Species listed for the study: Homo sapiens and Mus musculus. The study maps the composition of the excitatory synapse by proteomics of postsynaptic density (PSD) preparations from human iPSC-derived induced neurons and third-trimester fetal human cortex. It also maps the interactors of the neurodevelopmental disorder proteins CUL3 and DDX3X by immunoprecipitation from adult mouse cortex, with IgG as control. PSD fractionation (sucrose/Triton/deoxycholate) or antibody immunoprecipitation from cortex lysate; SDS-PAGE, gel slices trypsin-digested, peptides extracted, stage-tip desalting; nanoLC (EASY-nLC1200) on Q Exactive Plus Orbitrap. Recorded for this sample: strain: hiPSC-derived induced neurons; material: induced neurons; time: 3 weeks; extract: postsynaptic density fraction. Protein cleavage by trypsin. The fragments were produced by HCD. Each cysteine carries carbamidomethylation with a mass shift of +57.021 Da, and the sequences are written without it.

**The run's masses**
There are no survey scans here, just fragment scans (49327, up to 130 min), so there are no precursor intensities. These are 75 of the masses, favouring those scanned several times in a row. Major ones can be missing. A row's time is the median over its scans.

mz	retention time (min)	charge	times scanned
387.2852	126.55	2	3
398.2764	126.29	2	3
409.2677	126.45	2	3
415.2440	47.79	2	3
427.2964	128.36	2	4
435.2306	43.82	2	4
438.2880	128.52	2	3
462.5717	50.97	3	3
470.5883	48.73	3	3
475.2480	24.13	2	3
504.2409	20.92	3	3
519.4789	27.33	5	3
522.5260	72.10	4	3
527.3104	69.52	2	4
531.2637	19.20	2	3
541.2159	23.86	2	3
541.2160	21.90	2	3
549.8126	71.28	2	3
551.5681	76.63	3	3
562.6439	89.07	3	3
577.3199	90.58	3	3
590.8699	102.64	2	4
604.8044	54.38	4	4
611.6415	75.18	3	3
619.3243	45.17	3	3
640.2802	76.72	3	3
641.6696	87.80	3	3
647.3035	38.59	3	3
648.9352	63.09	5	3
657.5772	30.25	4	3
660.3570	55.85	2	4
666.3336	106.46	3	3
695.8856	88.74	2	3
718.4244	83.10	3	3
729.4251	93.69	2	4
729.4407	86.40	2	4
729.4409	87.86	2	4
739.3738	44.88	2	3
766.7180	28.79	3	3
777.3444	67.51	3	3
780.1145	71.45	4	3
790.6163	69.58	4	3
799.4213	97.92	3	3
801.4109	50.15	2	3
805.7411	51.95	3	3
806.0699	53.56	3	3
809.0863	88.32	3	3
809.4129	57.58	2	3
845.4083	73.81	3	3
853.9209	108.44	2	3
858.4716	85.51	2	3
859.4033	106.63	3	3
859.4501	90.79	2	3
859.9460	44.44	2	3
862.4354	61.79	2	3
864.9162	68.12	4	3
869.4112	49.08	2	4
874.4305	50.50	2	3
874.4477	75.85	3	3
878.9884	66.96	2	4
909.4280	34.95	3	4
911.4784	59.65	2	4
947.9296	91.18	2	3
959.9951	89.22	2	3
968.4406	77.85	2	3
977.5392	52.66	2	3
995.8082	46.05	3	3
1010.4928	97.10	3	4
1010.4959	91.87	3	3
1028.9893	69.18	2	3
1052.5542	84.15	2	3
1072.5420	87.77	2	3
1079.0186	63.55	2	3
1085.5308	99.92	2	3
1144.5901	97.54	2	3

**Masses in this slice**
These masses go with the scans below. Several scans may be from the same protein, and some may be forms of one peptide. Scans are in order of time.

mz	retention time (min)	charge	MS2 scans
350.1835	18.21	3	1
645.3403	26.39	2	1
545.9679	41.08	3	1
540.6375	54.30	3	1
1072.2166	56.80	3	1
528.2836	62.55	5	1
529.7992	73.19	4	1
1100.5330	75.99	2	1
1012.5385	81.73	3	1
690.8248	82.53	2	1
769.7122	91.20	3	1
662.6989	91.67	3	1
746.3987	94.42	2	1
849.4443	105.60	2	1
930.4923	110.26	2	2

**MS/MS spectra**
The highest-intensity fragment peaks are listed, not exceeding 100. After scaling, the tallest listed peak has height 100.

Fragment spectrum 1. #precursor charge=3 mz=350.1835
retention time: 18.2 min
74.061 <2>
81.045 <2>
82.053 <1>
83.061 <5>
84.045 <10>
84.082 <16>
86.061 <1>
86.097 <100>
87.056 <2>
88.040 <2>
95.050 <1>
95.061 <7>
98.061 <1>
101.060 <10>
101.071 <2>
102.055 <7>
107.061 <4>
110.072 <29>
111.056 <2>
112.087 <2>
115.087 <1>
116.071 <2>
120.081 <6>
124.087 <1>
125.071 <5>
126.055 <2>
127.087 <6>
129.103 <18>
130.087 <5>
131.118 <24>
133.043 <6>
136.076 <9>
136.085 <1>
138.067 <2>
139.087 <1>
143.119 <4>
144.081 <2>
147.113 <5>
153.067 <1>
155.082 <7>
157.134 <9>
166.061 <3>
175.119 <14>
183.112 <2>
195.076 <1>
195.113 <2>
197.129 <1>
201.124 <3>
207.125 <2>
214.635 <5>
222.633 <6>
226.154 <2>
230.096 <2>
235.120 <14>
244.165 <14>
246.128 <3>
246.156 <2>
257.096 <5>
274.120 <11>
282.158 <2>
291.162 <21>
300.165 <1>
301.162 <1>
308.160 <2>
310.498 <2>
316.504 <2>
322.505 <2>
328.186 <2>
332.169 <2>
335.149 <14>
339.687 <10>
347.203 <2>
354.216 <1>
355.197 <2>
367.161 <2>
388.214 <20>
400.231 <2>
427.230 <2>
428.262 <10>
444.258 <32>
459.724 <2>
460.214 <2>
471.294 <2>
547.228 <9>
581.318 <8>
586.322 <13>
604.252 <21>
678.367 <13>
Ions assigned: T immonium (74.061) | L/I immonium (86.097) | H immonium (110.072) | R-17 immonium (112.087) | C(cam) immonium (133.043) | y1 (175.119) | internal PP (195.113) | internal PH-28 (207.125) | y4^2+ (222.633) | internal PH (235.120) | a2 (246.128) | y2 (246.156) | b2 (274.120) | y5-18^2+ (282.158) | y5^2+ (291.162) | y6^2+ (339.687) | y3 (347.203) | y7^2+ (388.214) | y4-17 (427.230) | y4 (444.258) | y8-17^2+ (459.724) | y5 (581.318) | y6 (678.367)
Interpretation: LCPPHPTAR
Chance of being right: 99%

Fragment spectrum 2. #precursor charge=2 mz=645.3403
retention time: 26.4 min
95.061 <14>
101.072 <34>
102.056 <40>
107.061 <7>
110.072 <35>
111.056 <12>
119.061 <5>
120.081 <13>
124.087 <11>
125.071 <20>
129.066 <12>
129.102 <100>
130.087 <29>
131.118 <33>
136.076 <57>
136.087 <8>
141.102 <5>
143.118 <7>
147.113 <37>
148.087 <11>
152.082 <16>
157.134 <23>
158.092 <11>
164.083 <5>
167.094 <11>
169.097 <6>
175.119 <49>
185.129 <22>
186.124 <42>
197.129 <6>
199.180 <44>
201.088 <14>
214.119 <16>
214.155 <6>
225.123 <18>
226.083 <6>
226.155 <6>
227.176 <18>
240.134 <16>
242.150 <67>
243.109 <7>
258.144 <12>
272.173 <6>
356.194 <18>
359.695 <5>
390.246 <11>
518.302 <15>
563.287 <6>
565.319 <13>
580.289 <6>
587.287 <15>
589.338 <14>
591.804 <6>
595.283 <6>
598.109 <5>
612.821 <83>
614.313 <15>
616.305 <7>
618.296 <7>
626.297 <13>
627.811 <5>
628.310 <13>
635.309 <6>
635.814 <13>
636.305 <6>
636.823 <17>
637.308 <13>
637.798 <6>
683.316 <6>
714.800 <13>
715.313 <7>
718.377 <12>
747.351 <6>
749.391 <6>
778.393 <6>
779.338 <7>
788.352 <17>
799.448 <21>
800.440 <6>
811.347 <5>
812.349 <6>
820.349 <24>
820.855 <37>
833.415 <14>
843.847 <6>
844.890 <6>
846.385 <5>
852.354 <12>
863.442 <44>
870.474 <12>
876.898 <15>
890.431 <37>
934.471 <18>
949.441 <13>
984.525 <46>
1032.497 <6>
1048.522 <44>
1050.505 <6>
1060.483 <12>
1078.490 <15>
Ions assigned: Q immonium (101.072) | y1-17 (158.092) | y1 (175.119) | a2 (214.155) | b2-17 (225.123) | b2 (242.150) | b3 (356.194) | b7 (628.310) | prec-17^2+ (636.823) | y6 (749.391) | y8-64 (799.448) | y8 (863.442) | y9 (934.471) | y10-64 (984.525) | y10 (1048.522)
Interpretation: IQNAGGSVM(+15.99)IQR
Chance of being right: 99%

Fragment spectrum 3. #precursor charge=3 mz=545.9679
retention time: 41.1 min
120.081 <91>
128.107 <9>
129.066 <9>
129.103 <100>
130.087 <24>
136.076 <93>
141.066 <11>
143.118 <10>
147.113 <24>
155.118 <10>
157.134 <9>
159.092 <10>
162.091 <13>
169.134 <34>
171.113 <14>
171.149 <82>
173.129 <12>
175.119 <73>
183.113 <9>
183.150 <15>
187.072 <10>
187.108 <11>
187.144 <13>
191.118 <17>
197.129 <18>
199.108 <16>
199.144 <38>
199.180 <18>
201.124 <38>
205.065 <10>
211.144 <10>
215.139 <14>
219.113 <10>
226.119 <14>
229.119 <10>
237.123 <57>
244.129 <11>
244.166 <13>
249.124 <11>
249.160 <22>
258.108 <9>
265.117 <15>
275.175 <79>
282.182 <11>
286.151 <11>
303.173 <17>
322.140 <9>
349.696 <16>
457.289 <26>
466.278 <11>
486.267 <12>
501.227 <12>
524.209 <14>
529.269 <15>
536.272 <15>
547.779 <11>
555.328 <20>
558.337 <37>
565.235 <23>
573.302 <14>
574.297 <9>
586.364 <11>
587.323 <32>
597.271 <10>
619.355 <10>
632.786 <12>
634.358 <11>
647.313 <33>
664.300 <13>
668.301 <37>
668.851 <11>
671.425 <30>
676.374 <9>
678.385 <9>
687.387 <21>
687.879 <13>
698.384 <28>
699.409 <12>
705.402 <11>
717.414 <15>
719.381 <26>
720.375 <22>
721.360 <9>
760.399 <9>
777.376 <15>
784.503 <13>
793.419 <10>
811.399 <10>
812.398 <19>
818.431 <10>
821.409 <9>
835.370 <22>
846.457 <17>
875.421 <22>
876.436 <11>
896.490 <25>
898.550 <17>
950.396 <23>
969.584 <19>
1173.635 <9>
Ions assigned: Y immonium (136.076) | a2 (171.149) | y1 (175.119) | b2 (199.144) | b3-18 (282.182) | internal TYG (322.140) | y4 (457.289) | y11-64^2+ (555.328) | y5 (558.337) | y11^2+ (587.323) | y12^2+ (668.851) | y6 (671.425) | y13^2+ (719.381) | y14-17^2+ (760.399) | y7 (784.503) | b8-17 (835.370) | y8 (898.550) | y9 (969.584) | y11 (1173.635)
Interpretation: VVTYGM(+15.99)ANLLTGPKR
Chance of being right: 99%

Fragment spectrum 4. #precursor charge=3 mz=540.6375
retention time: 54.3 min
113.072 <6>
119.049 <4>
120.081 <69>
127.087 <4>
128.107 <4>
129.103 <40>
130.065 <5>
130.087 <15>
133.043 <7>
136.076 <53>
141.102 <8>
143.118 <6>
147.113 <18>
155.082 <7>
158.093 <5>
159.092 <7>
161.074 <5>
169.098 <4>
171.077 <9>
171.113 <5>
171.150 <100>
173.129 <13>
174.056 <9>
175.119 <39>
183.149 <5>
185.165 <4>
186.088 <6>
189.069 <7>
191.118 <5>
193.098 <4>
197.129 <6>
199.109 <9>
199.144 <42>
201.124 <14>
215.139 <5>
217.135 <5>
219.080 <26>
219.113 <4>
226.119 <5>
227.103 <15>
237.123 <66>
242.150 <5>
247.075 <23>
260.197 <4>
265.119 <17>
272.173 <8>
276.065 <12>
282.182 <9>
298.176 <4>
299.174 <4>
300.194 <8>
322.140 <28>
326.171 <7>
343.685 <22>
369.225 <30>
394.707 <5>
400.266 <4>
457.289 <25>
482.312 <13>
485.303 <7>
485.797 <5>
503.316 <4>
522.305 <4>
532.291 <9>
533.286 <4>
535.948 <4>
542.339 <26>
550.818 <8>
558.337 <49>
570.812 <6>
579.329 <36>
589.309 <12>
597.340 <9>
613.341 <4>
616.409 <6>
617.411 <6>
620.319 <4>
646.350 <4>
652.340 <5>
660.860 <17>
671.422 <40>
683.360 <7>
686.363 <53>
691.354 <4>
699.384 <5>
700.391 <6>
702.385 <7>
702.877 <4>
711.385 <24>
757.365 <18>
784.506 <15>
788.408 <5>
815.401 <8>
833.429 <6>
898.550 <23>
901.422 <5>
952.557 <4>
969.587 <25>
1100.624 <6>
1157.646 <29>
Against scan 3, this peptide measures about 15.99 Da lighter. Recurring here: that scan's b2, y1, y4, y5, y6, y7, y8 and y9. Shifted by that mass, divided by the ion's charge: that scan's y11 to 1157.646, y11^2+ to 579.329, y12^2+ to 660.860, y13^2+ to 711.385.
Ions assigned: internal GP-28 (127.087) | Y immonium (136.076) | internal GP (155.082) | y1-17 (158.093) | internal GM-28 (161.074) | a2 (171.150) | internal VT-28 (173.129) | y1 (175.119) | internal AN (186.088) | internal GM (189.069) | internal LT-18 (197.129) | b2 (199.144) | internal VT (201.124) | internal LT (215.139) | internal TY-28 (237.123) | internal TY (265.119) | b3-18 (282.182) | internal ANL (299.174) | b3 (300.194) | internal TYG (322.140) | y3 (400.266) | y4 (457.289) | y10^2+ (550.818) | y5 (558.337) | y11-17^2+ (570.812) | y11^2+ (579.329) | y12^2+ (660.860) | y6 (671.422) | y13-18^2+ (702.385) | y13-17^2+ (702.877) | y13^2+ (711.385) | y7 (784.506) | y8 (898.550) | y9-17 (952.557) | y9 (969.587) | y10 (1100.624) | y11 (1157.646)
Interpretation: VVTYGMANLLTGPKR
Chance of being right: 99%

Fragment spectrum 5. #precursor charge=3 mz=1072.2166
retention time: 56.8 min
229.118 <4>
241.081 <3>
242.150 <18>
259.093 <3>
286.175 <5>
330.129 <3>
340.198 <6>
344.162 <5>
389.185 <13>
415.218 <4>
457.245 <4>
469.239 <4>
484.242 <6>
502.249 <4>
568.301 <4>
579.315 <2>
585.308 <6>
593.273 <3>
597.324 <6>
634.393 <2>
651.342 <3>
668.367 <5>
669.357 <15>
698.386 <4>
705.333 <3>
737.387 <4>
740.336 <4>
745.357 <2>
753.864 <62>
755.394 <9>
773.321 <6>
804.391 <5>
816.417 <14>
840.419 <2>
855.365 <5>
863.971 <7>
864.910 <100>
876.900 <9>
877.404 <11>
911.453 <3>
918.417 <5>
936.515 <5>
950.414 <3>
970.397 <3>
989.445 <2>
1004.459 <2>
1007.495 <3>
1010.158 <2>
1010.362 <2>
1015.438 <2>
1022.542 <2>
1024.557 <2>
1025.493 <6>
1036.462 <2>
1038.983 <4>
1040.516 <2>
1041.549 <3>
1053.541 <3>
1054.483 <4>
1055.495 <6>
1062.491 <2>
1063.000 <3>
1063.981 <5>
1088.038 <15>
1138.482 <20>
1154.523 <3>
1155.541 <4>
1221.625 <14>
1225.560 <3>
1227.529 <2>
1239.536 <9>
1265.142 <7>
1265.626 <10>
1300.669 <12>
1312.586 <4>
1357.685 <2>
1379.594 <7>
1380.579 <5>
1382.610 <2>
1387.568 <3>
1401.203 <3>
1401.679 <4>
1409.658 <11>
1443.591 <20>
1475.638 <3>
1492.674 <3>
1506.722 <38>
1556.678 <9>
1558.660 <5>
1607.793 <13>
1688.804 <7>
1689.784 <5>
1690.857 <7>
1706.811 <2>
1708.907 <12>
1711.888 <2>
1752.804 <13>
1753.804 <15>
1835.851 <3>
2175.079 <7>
Ions assigned: b3 (286.175) | internal PNK (340.198) | b4 (415.218) | internal PNKE (469.239) | b5-18 (484.242) | b5 (502.249) | b6-18 (597.324) | b7-18 (668.367) | internal PNKEVT (669.357) | y13^2+ (705.333) | y14-17^2+ (745.357) | y14^2+ (753.864) | b8-18 (755.394) | y15^2+ (804.391) | y7 (840.419) | y8 (911.453) | y9-18 (1007.495) | b11-18 (1022.542) | y9 (1025.493) | y20^2+ (1088.038) | y10 (1154.523) | y23^2+ (1221.625) | y11 (1225.560) | y24^2+ (1265.142) | y25^2+ (1300.669) | y13 (1409.658) | y14 (1506.722) | y15 (1607.793) | y16-18 (1688.804) | y16-17 (1689.784) | y16 (1706.811) | b17 (1708.907) | y17 (1835.851) | y20 (2175.079)
Interpretation: SVVESIASPAVPNKEVTPPSAENANSSTLYR
Chance of being right: 99%

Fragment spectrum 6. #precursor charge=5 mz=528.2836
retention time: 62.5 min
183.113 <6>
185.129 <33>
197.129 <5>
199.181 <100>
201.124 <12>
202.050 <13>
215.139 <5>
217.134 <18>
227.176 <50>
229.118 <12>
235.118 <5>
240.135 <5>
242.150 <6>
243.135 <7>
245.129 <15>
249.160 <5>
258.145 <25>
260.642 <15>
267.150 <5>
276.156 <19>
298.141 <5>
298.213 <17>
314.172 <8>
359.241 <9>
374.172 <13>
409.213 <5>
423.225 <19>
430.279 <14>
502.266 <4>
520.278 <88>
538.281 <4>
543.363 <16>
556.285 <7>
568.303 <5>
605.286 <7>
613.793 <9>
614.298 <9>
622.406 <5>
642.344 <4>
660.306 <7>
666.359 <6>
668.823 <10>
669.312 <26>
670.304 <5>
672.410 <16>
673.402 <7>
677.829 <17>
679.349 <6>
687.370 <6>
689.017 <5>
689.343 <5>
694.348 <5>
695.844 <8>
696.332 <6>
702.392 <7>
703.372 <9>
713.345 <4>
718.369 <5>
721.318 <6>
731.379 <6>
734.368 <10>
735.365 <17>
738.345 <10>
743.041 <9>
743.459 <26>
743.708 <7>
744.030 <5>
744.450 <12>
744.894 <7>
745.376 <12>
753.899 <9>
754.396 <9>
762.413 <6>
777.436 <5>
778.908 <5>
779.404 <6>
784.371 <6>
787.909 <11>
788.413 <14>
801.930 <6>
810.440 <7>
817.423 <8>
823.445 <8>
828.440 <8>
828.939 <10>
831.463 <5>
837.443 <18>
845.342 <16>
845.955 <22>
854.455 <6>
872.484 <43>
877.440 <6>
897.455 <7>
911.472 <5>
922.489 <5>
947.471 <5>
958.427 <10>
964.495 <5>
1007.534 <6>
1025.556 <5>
Ions assigned: a2 (199.181) | b2 (227.176) | y2-18 (258.145) | y4^2+ (260.642) | y2 (276.156) | b3 (298.213) | internal PFE (374.172) | y3 (423.225) | y4-18 (502.266) | y4 (520.278) | y5-17 (721.318) | y5 (738.345) | y18^3+ (743.041) | y15^2+ (911.472)
Interpretation: LLALYNQGHIKPHIDSVW(+31.99)PFEK
Chance of being right: 40%

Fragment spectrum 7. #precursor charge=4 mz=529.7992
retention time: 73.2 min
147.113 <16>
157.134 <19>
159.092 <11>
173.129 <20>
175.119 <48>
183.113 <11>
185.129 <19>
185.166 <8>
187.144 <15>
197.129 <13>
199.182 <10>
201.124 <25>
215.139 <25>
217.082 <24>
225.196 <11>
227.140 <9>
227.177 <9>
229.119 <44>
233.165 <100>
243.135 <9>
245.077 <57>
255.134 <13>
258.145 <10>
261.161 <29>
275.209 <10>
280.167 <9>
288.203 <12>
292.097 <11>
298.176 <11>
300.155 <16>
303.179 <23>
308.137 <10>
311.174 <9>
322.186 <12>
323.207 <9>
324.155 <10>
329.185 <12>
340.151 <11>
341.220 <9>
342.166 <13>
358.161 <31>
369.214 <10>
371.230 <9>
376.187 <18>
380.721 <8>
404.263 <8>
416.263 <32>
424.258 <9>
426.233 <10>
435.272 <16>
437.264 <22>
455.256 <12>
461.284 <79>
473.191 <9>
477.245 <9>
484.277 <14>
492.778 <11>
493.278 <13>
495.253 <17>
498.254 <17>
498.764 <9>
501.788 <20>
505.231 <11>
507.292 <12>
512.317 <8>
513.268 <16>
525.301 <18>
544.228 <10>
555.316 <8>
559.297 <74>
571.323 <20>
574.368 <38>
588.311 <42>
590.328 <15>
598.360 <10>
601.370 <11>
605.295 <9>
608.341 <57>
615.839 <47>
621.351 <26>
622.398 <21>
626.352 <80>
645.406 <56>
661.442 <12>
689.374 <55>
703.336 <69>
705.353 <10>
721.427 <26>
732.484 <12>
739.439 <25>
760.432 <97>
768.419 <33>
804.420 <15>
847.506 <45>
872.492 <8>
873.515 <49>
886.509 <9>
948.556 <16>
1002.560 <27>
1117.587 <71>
Ions assigned: internal SI-28 (173.129) | y1 (175.119) | internal SI-18 (183.113) | internal II-28 (199.182) | internal SI (201.124) | internal EL-28 (215.139) | internal DE-28 (217.082) | internal II (227.177) | internal ID (229.119) | internal IF-28 (233.165) | internal EL (243.135) | internal DE (245.077) | b2 (258.145) | internal IF (261.161) | internal PSI-18 (280.167) | internal PSI (298.176) | internal LDA (300.155) | b3-18 (311.174) | y6^2+ (323.207) | b3 (329.185) | internal IDE-18 (340.151) | internal IDE (358.161) | internal APSI (369.214) | internal FID (376.187) | y7^2+ (380.721) | y3 (404.263) | b4 (426.233) | y8^2+ (437.264) | y4 (461.284) | internal DELD (473.191) | y9-18^2+ (492.778) | y9-18^2+ isotope (493.278) | b5-18 (495.253) | y9^2+ (501.788) | internal FIDE (505.231) | b5 (513.268) | y10^2+ (559.297) | y5 (574.368) | a6 (598.360) | b6-18 (608.341) | y11^2+ (615.839) | b6 (626.352) | y6 (645.406) | y12^2+ (689.374) | b7-18 (721.427) | b7 (739.439) | y7 (760.432) | y8 (873.515) | b8 (886.509) | y9 (1002.560) | y10 (1117.587)
Interpretation: EKAPSIIFIDELDAIGTKR
Chance of being right: 99%
Likely interfering peptide: LAVEALSSLDGDLAGR/3 at m/z 529.62, with b2 (185.129) | y3 (303.179) | y4 (416.263) | b5 (484.277) | y6 (588.311) | y7 (703.336)

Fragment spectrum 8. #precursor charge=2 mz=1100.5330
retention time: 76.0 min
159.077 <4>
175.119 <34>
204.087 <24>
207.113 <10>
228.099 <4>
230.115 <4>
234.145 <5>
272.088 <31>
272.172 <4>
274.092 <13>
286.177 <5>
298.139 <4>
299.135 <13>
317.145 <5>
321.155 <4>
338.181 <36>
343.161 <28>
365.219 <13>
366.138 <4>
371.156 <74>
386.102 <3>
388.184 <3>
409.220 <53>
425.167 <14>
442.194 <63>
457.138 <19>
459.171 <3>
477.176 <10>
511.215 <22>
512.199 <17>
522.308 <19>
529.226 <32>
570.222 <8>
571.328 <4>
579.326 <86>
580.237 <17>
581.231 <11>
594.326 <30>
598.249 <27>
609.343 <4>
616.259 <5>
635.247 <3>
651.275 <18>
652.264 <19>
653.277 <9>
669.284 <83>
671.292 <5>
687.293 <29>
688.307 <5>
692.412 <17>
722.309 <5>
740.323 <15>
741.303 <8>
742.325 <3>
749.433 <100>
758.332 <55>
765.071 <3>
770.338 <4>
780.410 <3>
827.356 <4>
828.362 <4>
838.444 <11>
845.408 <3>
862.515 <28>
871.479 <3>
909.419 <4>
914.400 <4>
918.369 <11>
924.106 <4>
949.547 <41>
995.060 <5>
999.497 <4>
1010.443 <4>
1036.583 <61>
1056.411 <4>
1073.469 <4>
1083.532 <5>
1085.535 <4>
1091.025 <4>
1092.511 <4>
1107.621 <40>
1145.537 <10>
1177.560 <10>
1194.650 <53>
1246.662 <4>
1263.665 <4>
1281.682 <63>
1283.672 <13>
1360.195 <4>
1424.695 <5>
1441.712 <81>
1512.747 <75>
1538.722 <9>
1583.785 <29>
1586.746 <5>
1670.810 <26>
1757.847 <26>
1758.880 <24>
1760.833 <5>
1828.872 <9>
Ions assigned: y1 (175.119) | y2 (272.172) | y5-17 (529.226) | y7-17 (671.292) | b9 (688.307) | y12-17 (1083.532) | y16-17 (1424.695) | y16 (1441.712) | b19 (1512.747) | b20 (1583.785)
Interpretation: M(+15.99)GGAGALGGAGGVQGAAGRAAGGCPR
Chance of being right: 60%

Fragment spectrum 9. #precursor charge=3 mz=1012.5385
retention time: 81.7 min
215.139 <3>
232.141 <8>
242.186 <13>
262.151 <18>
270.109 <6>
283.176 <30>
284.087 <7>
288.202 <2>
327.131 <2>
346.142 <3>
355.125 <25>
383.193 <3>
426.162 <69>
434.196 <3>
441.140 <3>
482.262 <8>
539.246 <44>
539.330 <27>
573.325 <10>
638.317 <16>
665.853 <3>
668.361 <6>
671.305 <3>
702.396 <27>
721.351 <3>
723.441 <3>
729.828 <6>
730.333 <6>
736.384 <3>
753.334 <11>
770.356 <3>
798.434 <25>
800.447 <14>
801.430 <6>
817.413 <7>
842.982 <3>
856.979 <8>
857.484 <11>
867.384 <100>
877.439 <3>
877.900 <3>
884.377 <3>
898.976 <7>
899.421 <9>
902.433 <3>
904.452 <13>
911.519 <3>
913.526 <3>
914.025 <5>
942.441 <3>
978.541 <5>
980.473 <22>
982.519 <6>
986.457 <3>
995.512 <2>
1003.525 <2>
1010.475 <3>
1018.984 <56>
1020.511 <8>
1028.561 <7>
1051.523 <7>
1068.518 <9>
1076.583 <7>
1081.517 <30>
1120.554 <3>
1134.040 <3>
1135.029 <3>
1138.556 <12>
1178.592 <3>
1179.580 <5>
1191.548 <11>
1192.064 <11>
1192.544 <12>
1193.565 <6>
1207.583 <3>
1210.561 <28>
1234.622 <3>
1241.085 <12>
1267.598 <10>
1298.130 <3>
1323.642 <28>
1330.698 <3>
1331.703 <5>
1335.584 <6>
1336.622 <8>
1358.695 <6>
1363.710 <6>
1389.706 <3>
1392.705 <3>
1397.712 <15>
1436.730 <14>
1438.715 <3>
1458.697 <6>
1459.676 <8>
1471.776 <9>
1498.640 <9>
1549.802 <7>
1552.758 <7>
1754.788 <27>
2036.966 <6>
Ions assigned: b2 (242.186) | y2 (262.151) | internal PGD (270.109) | internal KPG (283.176) | internal PGDL (383.193) | y7^2+ (434.196) | internal PGDLV (482.262) | b7 (723.441) | b15^2+ (800.447) | b16^2+ (856.979) | b16^2+ isotope (857.484) | y7 (867.384) | b17^2+ (913.526) | b17^2+ isotope (914.025) | y8 (980.473) | b19^2+ (1028.561) | y9 (1081.517) | y10-18 (1192.544) | y10 (1210.561) | y11 (1323.642) | y25^2+ (1397.712) | y12 (1436.730) | y13 (1549.802)
Interpretation: LKPGDLVGVNKDSYLILETLPTEYDSR
Chance of being right: 90%

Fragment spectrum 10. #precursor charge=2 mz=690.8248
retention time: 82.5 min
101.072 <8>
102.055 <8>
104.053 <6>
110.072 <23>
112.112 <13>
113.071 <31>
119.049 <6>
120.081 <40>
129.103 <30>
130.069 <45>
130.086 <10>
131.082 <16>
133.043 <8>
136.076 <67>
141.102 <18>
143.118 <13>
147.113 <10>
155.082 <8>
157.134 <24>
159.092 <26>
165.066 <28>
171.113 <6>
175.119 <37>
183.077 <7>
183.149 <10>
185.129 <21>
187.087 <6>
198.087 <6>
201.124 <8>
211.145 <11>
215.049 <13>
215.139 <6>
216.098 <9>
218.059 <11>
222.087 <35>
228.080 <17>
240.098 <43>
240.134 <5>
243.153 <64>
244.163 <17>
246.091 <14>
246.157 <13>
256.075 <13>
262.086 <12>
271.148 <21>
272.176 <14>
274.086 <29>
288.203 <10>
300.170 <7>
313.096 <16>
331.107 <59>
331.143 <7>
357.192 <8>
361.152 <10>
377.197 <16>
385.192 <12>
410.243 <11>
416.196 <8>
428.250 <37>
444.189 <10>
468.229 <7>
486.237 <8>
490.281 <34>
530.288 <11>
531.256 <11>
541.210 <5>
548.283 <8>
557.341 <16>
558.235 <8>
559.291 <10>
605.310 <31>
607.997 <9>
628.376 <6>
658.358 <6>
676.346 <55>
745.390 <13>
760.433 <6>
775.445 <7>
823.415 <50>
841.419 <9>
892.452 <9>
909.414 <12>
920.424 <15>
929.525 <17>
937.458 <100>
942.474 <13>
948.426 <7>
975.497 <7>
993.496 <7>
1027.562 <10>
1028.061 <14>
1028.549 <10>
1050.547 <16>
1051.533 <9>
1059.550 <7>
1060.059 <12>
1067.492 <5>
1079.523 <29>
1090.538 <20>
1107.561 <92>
Ions assigned: M immonium (104.053) | F immonium (120.081) | C(cam) immonium (133.043) | y1 (175.119) | a2 (246.091) | y2 (246.157) | b2-18 (256.075) | b2 (274.086) | b3-18 (313.096) | b3 (331.107) | internal CGL (331.143) | y3 (377.197) | a4 (416.196) | b4 (444.189) | y4 (490.281) | b5-17 (541.210) | b5 (558.235) | y5 (605.310) | y6 (676.346) | y7 (823.415) | y8-17 (920.424) | y8 (937.458) | y9 (1050.547) | y10-17 (1090.538) | y10 (1107.561)
Interpretation: (+42.01)-ACGLNFADLMAR
Chance of being right: 85%

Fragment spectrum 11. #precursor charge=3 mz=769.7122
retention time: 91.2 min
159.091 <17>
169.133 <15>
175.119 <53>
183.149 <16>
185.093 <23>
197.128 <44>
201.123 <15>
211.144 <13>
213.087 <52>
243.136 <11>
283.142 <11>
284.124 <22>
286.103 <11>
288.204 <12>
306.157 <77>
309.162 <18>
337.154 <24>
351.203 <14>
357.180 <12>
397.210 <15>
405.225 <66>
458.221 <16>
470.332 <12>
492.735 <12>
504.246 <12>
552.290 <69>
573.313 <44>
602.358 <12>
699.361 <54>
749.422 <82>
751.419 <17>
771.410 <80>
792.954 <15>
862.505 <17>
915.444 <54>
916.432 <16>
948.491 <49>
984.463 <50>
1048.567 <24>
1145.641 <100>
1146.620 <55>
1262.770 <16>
Ions assigned: internal PD-28 (185.093) | internal PD (213.087) | internal EL (243.136) | internal PDA (284.124) | b3 (306.157) | internal NEL (357.180) | internal PDAL (397.210) | b4 (405.225) | b8^2+ (458.221) | b9-18^2+ (492.735) | internal LFNE (504.246) | b5 (552.290) | y10^2+ (573.313) | y5 (602.358) | b6 (699.361) | y6 (749.422) | y7 (862.505) | b8 (915.444) | b9-18 (984.463) | y9 (1048.567) | y10 (1145.641)
Interpretation: (+26.02)-AAHVFFTDSCPDALFNELVK
Chance of being right: 85%

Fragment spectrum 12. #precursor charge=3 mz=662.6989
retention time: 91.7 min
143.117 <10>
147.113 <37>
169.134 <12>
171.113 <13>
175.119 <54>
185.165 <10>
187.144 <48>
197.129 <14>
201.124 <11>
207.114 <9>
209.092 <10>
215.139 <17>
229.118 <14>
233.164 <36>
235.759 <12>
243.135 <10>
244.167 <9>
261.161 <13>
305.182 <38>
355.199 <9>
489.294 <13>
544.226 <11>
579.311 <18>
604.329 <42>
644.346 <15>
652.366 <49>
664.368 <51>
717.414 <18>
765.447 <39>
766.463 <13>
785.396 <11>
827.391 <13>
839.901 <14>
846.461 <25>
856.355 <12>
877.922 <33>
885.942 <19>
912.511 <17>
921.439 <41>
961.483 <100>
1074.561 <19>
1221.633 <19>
Ions assigned: internal IG-28 (143.117) | y1 (147.113) | internal IG (171.113) | y4-17^2+ (201.124) | internal EL-28 (215.139) | internal ID (229.118) | internal IF-28 (233.164) | internal EL (243.135) | internal IF (261.161) | y3 (305.182) | b3 (355.199) | y6 (604.329) | b6 (652.366) | y7 (717.414) | b7 (765.447) | y8 (846.461) | b8 (912.511) | y9 (961.483) | y10 (1074.561) | y11 (1221.633)
Interpretation: (+26.02)-EKAPSIIFIDELDAIGTK
Chance of being right: 70%

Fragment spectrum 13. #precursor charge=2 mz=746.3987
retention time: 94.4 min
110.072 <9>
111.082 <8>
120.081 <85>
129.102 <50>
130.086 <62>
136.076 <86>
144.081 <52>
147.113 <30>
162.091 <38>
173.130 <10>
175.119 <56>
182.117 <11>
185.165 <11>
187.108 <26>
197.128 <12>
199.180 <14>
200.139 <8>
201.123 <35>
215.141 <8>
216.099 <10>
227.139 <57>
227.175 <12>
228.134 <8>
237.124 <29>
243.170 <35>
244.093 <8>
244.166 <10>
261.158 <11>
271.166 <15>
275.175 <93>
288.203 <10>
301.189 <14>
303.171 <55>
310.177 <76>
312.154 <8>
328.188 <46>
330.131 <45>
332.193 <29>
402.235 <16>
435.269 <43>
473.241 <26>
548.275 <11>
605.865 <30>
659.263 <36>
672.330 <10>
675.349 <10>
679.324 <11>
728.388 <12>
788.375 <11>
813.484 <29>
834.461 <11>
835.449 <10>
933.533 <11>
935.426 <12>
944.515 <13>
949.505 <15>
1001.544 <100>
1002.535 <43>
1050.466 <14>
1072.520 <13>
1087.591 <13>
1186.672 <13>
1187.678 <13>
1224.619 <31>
Ions assigned: y1-18 (129.102) | y1-17 (130.086) | Y immonium (136.076) | y1 (147.113) | b2 (227.139) | y2 (244.166) | y3 (301.189) | b3-18 (310.177) | b3 (328.188) | y4 (402.235) | b4-18 (473.241) | b5 (548.275) | y8 (813.484) | y9 (944.515) | y10 (1001.544)
Interpretation: (+27.99)-VVTYGMANLLTGPK
Chance of being right: 90%

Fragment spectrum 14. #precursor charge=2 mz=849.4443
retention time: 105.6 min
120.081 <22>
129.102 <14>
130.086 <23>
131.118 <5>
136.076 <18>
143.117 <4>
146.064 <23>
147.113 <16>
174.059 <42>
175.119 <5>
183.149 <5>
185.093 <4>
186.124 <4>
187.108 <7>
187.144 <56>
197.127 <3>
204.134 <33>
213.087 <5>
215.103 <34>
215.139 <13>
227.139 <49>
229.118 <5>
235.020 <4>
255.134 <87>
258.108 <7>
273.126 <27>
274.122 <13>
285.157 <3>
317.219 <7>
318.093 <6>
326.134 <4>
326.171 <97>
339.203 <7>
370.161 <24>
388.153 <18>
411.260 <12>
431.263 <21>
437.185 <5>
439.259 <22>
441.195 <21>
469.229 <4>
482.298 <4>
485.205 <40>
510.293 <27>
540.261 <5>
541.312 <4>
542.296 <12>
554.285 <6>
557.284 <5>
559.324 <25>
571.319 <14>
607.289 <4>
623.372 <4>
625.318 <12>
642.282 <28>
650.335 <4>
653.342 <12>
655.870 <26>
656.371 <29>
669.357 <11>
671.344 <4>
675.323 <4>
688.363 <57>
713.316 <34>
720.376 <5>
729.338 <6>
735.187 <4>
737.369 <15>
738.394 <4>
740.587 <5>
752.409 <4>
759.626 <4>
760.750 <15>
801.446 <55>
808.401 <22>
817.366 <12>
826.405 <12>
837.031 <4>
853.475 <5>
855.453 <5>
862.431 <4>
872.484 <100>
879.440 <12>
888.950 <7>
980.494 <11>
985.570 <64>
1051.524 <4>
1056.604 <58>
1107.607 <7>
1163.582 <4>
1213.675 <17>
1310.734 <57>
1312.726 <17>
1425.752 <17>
Ions assigned: no assignments
Interpretation: unknown

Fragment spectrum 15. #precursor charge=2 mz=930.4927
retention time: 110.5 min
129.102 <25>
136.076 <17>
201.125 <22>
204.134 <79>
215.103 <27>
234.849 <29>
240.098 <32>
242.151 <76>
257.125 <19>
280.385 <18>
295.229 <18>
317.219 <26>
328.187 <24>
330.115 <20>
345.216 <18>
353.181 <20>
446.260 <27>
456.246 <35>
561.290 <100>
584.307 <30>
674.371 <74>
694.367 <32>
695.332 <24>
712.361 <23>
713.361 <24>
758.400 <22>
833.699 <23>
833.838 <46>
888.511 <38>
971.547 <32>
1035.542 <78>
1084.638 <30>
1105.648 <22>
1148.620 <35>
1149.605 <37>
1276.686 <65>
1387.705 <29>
Ions assigned: y1-18 (129.102) | y2 (204.134) | b2 (215.103) | internal LQ (242.151) | internal QQ (257.125) | y3 (317.219) | b3 (328.187) | y4 (446.260) | b4 (456.246) | y5 (561.290) | b5 (584.307) | y6 (674.371) | y12-17^2+ (694.367) | b6-17 (695.332) | b6 (712.361) | y13-17^2+ (758.400) | y8 (888.511) | y9-64 (971.547) | y9 (1035.542) | y10 (1148.620) | y11 (1276.686) | y12-17 (1387.705)
Interpretation: VDLQQQIM(+15.99)TIIDELGK
Chance of being right: 99%

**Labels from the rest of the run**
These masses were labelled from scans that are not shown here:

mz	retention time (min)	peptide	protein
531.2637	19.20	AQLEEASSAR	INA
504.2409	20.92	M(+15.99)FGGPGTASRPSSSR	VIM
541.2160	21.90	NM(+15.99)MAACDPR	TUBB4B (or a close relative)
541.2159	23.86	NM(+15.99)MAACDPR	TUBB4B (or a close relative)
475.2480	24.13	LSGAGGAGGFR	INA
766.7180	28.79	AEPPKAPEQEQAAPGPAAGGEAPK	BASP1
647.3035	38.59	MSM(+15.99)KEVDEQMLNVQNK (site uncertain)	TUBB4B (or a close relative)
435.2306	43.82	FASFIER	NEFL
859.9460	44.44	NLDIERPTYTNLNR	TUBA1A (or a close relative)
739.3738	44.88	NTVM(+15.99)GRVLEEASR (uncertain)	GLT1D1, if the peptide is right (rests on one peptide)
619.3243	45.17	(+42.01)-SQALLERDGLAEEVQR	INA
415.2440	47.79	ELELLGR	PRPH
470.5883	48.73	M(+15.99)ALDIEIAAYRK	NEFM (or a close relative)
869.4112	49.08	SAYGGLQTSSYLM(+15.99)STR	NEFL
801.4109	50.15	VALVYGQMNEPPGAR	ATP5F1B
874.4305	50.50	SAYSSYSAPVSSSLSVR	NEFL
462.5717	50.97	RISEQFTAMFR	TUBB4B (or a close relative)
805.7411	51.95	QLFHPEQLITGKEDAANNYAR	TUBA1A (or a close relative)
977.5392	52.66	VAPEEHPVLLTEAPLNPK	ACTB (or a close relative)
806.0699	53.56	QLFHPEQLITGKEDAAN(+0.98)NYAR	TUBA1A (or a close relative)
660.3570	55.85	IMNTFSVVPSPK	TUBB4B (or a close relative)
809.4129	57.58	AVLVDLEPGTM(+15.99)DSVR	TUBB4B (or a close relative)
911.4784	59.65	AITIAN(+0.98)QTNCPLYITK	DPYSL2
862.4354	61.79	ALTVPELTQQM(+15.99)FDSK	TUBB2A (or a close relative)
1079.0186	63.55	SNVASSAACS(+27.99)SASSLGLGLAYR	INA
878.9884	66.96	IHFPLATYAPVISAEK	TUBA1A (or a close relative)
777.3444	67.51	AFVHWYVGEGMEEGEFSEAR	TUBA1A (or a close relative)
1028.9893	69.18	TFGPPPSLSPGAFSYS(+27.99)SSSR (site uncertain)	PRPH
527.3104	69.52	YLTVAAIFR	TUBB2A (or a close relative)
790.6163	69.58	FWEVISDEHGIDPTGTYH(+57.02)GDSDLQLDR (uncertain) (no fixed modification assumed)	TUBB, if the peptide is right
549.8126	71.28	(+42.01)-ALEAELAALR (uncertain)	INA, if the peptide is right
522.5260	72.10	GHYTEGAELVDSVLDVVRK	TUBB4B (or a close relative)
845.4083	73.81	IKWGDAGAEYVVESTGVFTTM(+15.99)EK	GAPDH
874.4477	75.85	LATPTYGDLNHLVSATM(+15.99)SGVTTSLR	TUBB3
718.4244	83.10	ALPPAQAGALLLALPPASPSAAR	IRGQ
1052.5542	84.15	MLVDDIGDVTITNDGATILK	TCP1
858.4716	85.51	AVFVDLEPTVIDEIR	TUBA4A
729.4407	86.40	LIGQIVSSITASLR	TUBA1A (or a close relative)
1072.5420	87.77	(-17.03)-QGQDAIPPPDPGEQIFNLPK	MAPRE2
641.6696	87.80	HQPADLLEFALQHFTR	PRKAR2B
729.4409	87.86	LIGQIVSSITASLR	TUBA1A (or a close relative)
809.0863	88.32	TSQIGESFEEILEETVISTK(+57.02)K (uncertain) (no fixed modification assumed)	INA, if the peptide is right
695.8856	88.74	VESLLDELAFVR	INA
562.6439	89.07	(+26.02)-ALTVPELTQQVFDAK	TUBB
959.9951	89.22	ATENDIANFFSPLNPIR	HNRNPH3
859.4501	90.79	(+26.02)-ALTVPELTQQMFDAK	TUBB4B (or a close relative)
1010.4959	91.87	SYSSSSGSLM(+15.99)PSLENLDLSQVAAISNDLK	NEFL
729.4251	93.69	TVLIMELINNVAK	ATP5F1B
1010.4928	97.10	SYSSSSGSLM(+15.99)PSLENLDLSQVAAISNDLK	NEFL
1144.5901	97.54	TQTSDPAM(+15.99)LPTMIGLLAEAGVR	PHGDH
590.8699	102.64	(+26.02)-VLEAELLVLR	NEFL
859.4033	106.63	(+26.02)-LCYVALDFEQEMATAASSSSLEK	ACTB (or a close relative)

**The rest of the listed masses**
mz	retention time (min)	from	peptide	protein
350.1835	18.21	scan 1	LCPPHPTAR	ATAT1
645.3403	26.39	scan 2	IQNAGGSVM(+15.99)IQR	PPM1A (or a close relative)
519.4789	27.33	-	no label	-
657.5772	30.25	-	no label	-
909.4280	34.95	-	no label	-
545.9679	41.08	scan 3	VVTYGM(+15.99)ANLLTGPKR	VAT1
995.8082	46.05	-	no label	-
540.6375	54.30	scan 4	VVTYGMANLLTGPKR	VAT1
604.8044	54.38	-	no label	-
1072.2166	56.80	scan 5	SVVESIASPAVPNKEVTPPSAENANSSTLYR	PAK3
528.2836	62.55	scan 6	LLALYNQGHIKPHIDSVW(+31.99)PFEK (only a guess)	VAT1, if the peptide is right
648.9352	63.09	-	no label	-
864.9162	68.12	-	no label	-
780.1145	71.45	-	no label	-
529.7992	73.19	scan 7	EKAPSIIFIDELDAIGTKR	PSMC3
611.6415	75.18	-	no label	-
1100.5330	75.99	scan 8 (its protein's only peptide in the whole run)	M(+15.99)GGAGALGGAGGVQGAAGRAAGGCPR (uncertain)	CCDC88B, if the peptide is right (rests on one peptide)
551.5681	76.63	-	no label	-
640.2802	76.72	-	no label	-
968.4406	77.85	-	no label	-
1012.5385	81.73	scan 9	LKPGDLVGVNKDSYLILETLPTEYDSR	PSMC3
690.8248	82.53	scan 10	(+42.01)-ACGLNFADLMAR	VAT1
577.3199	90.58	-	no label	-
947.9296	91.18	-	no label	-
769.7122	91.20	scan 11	(+26.02)-AAHVFFTDSCPDALFNELVK	STXBP1
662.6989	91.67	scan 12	(+26.02)-EKAPSIIFIDELDAIGTK (uncertain)	PSMC3, if the peptide is right
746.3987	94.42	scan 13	(+27.99)-VVTYGMANLLTGPK	VAT1
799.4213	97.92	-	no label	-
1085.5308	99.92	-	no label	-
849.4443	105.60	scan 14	no label	-
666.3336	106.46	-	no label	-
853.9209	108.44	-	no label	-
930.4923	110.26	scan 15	VDLQQQIM(+15.99)TIIDELGK	ATAT1
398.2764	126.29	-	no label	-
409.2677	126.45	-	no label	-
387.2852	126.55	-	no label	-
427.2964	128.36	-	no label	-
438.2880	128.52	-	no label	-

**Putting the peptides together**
- Scans 1 and 15: 2 peptides of Alpha-tubulin N-acetyltransferase 1 (ATAT1, Q5SQI0). These scans cover residues 37-52 and 297-305 of its 421 residues.
- Scans 3, 4, 10 and 13: 3 peptides of Synaptic vesicle membrane protein VAT-1 homolog (VAT1, Q99536). These scans cover residues 85-96 and 282-296 of its 393 residues. Scan 6 may belong here too.
- Scans 7 and 9: 2 peptides of 26S proteasome regulatory subunit 6A (PSMC3, P17980). These scans cover residues 145-171 and 277-295 of its 439 residues. Scan 12 may belong here too.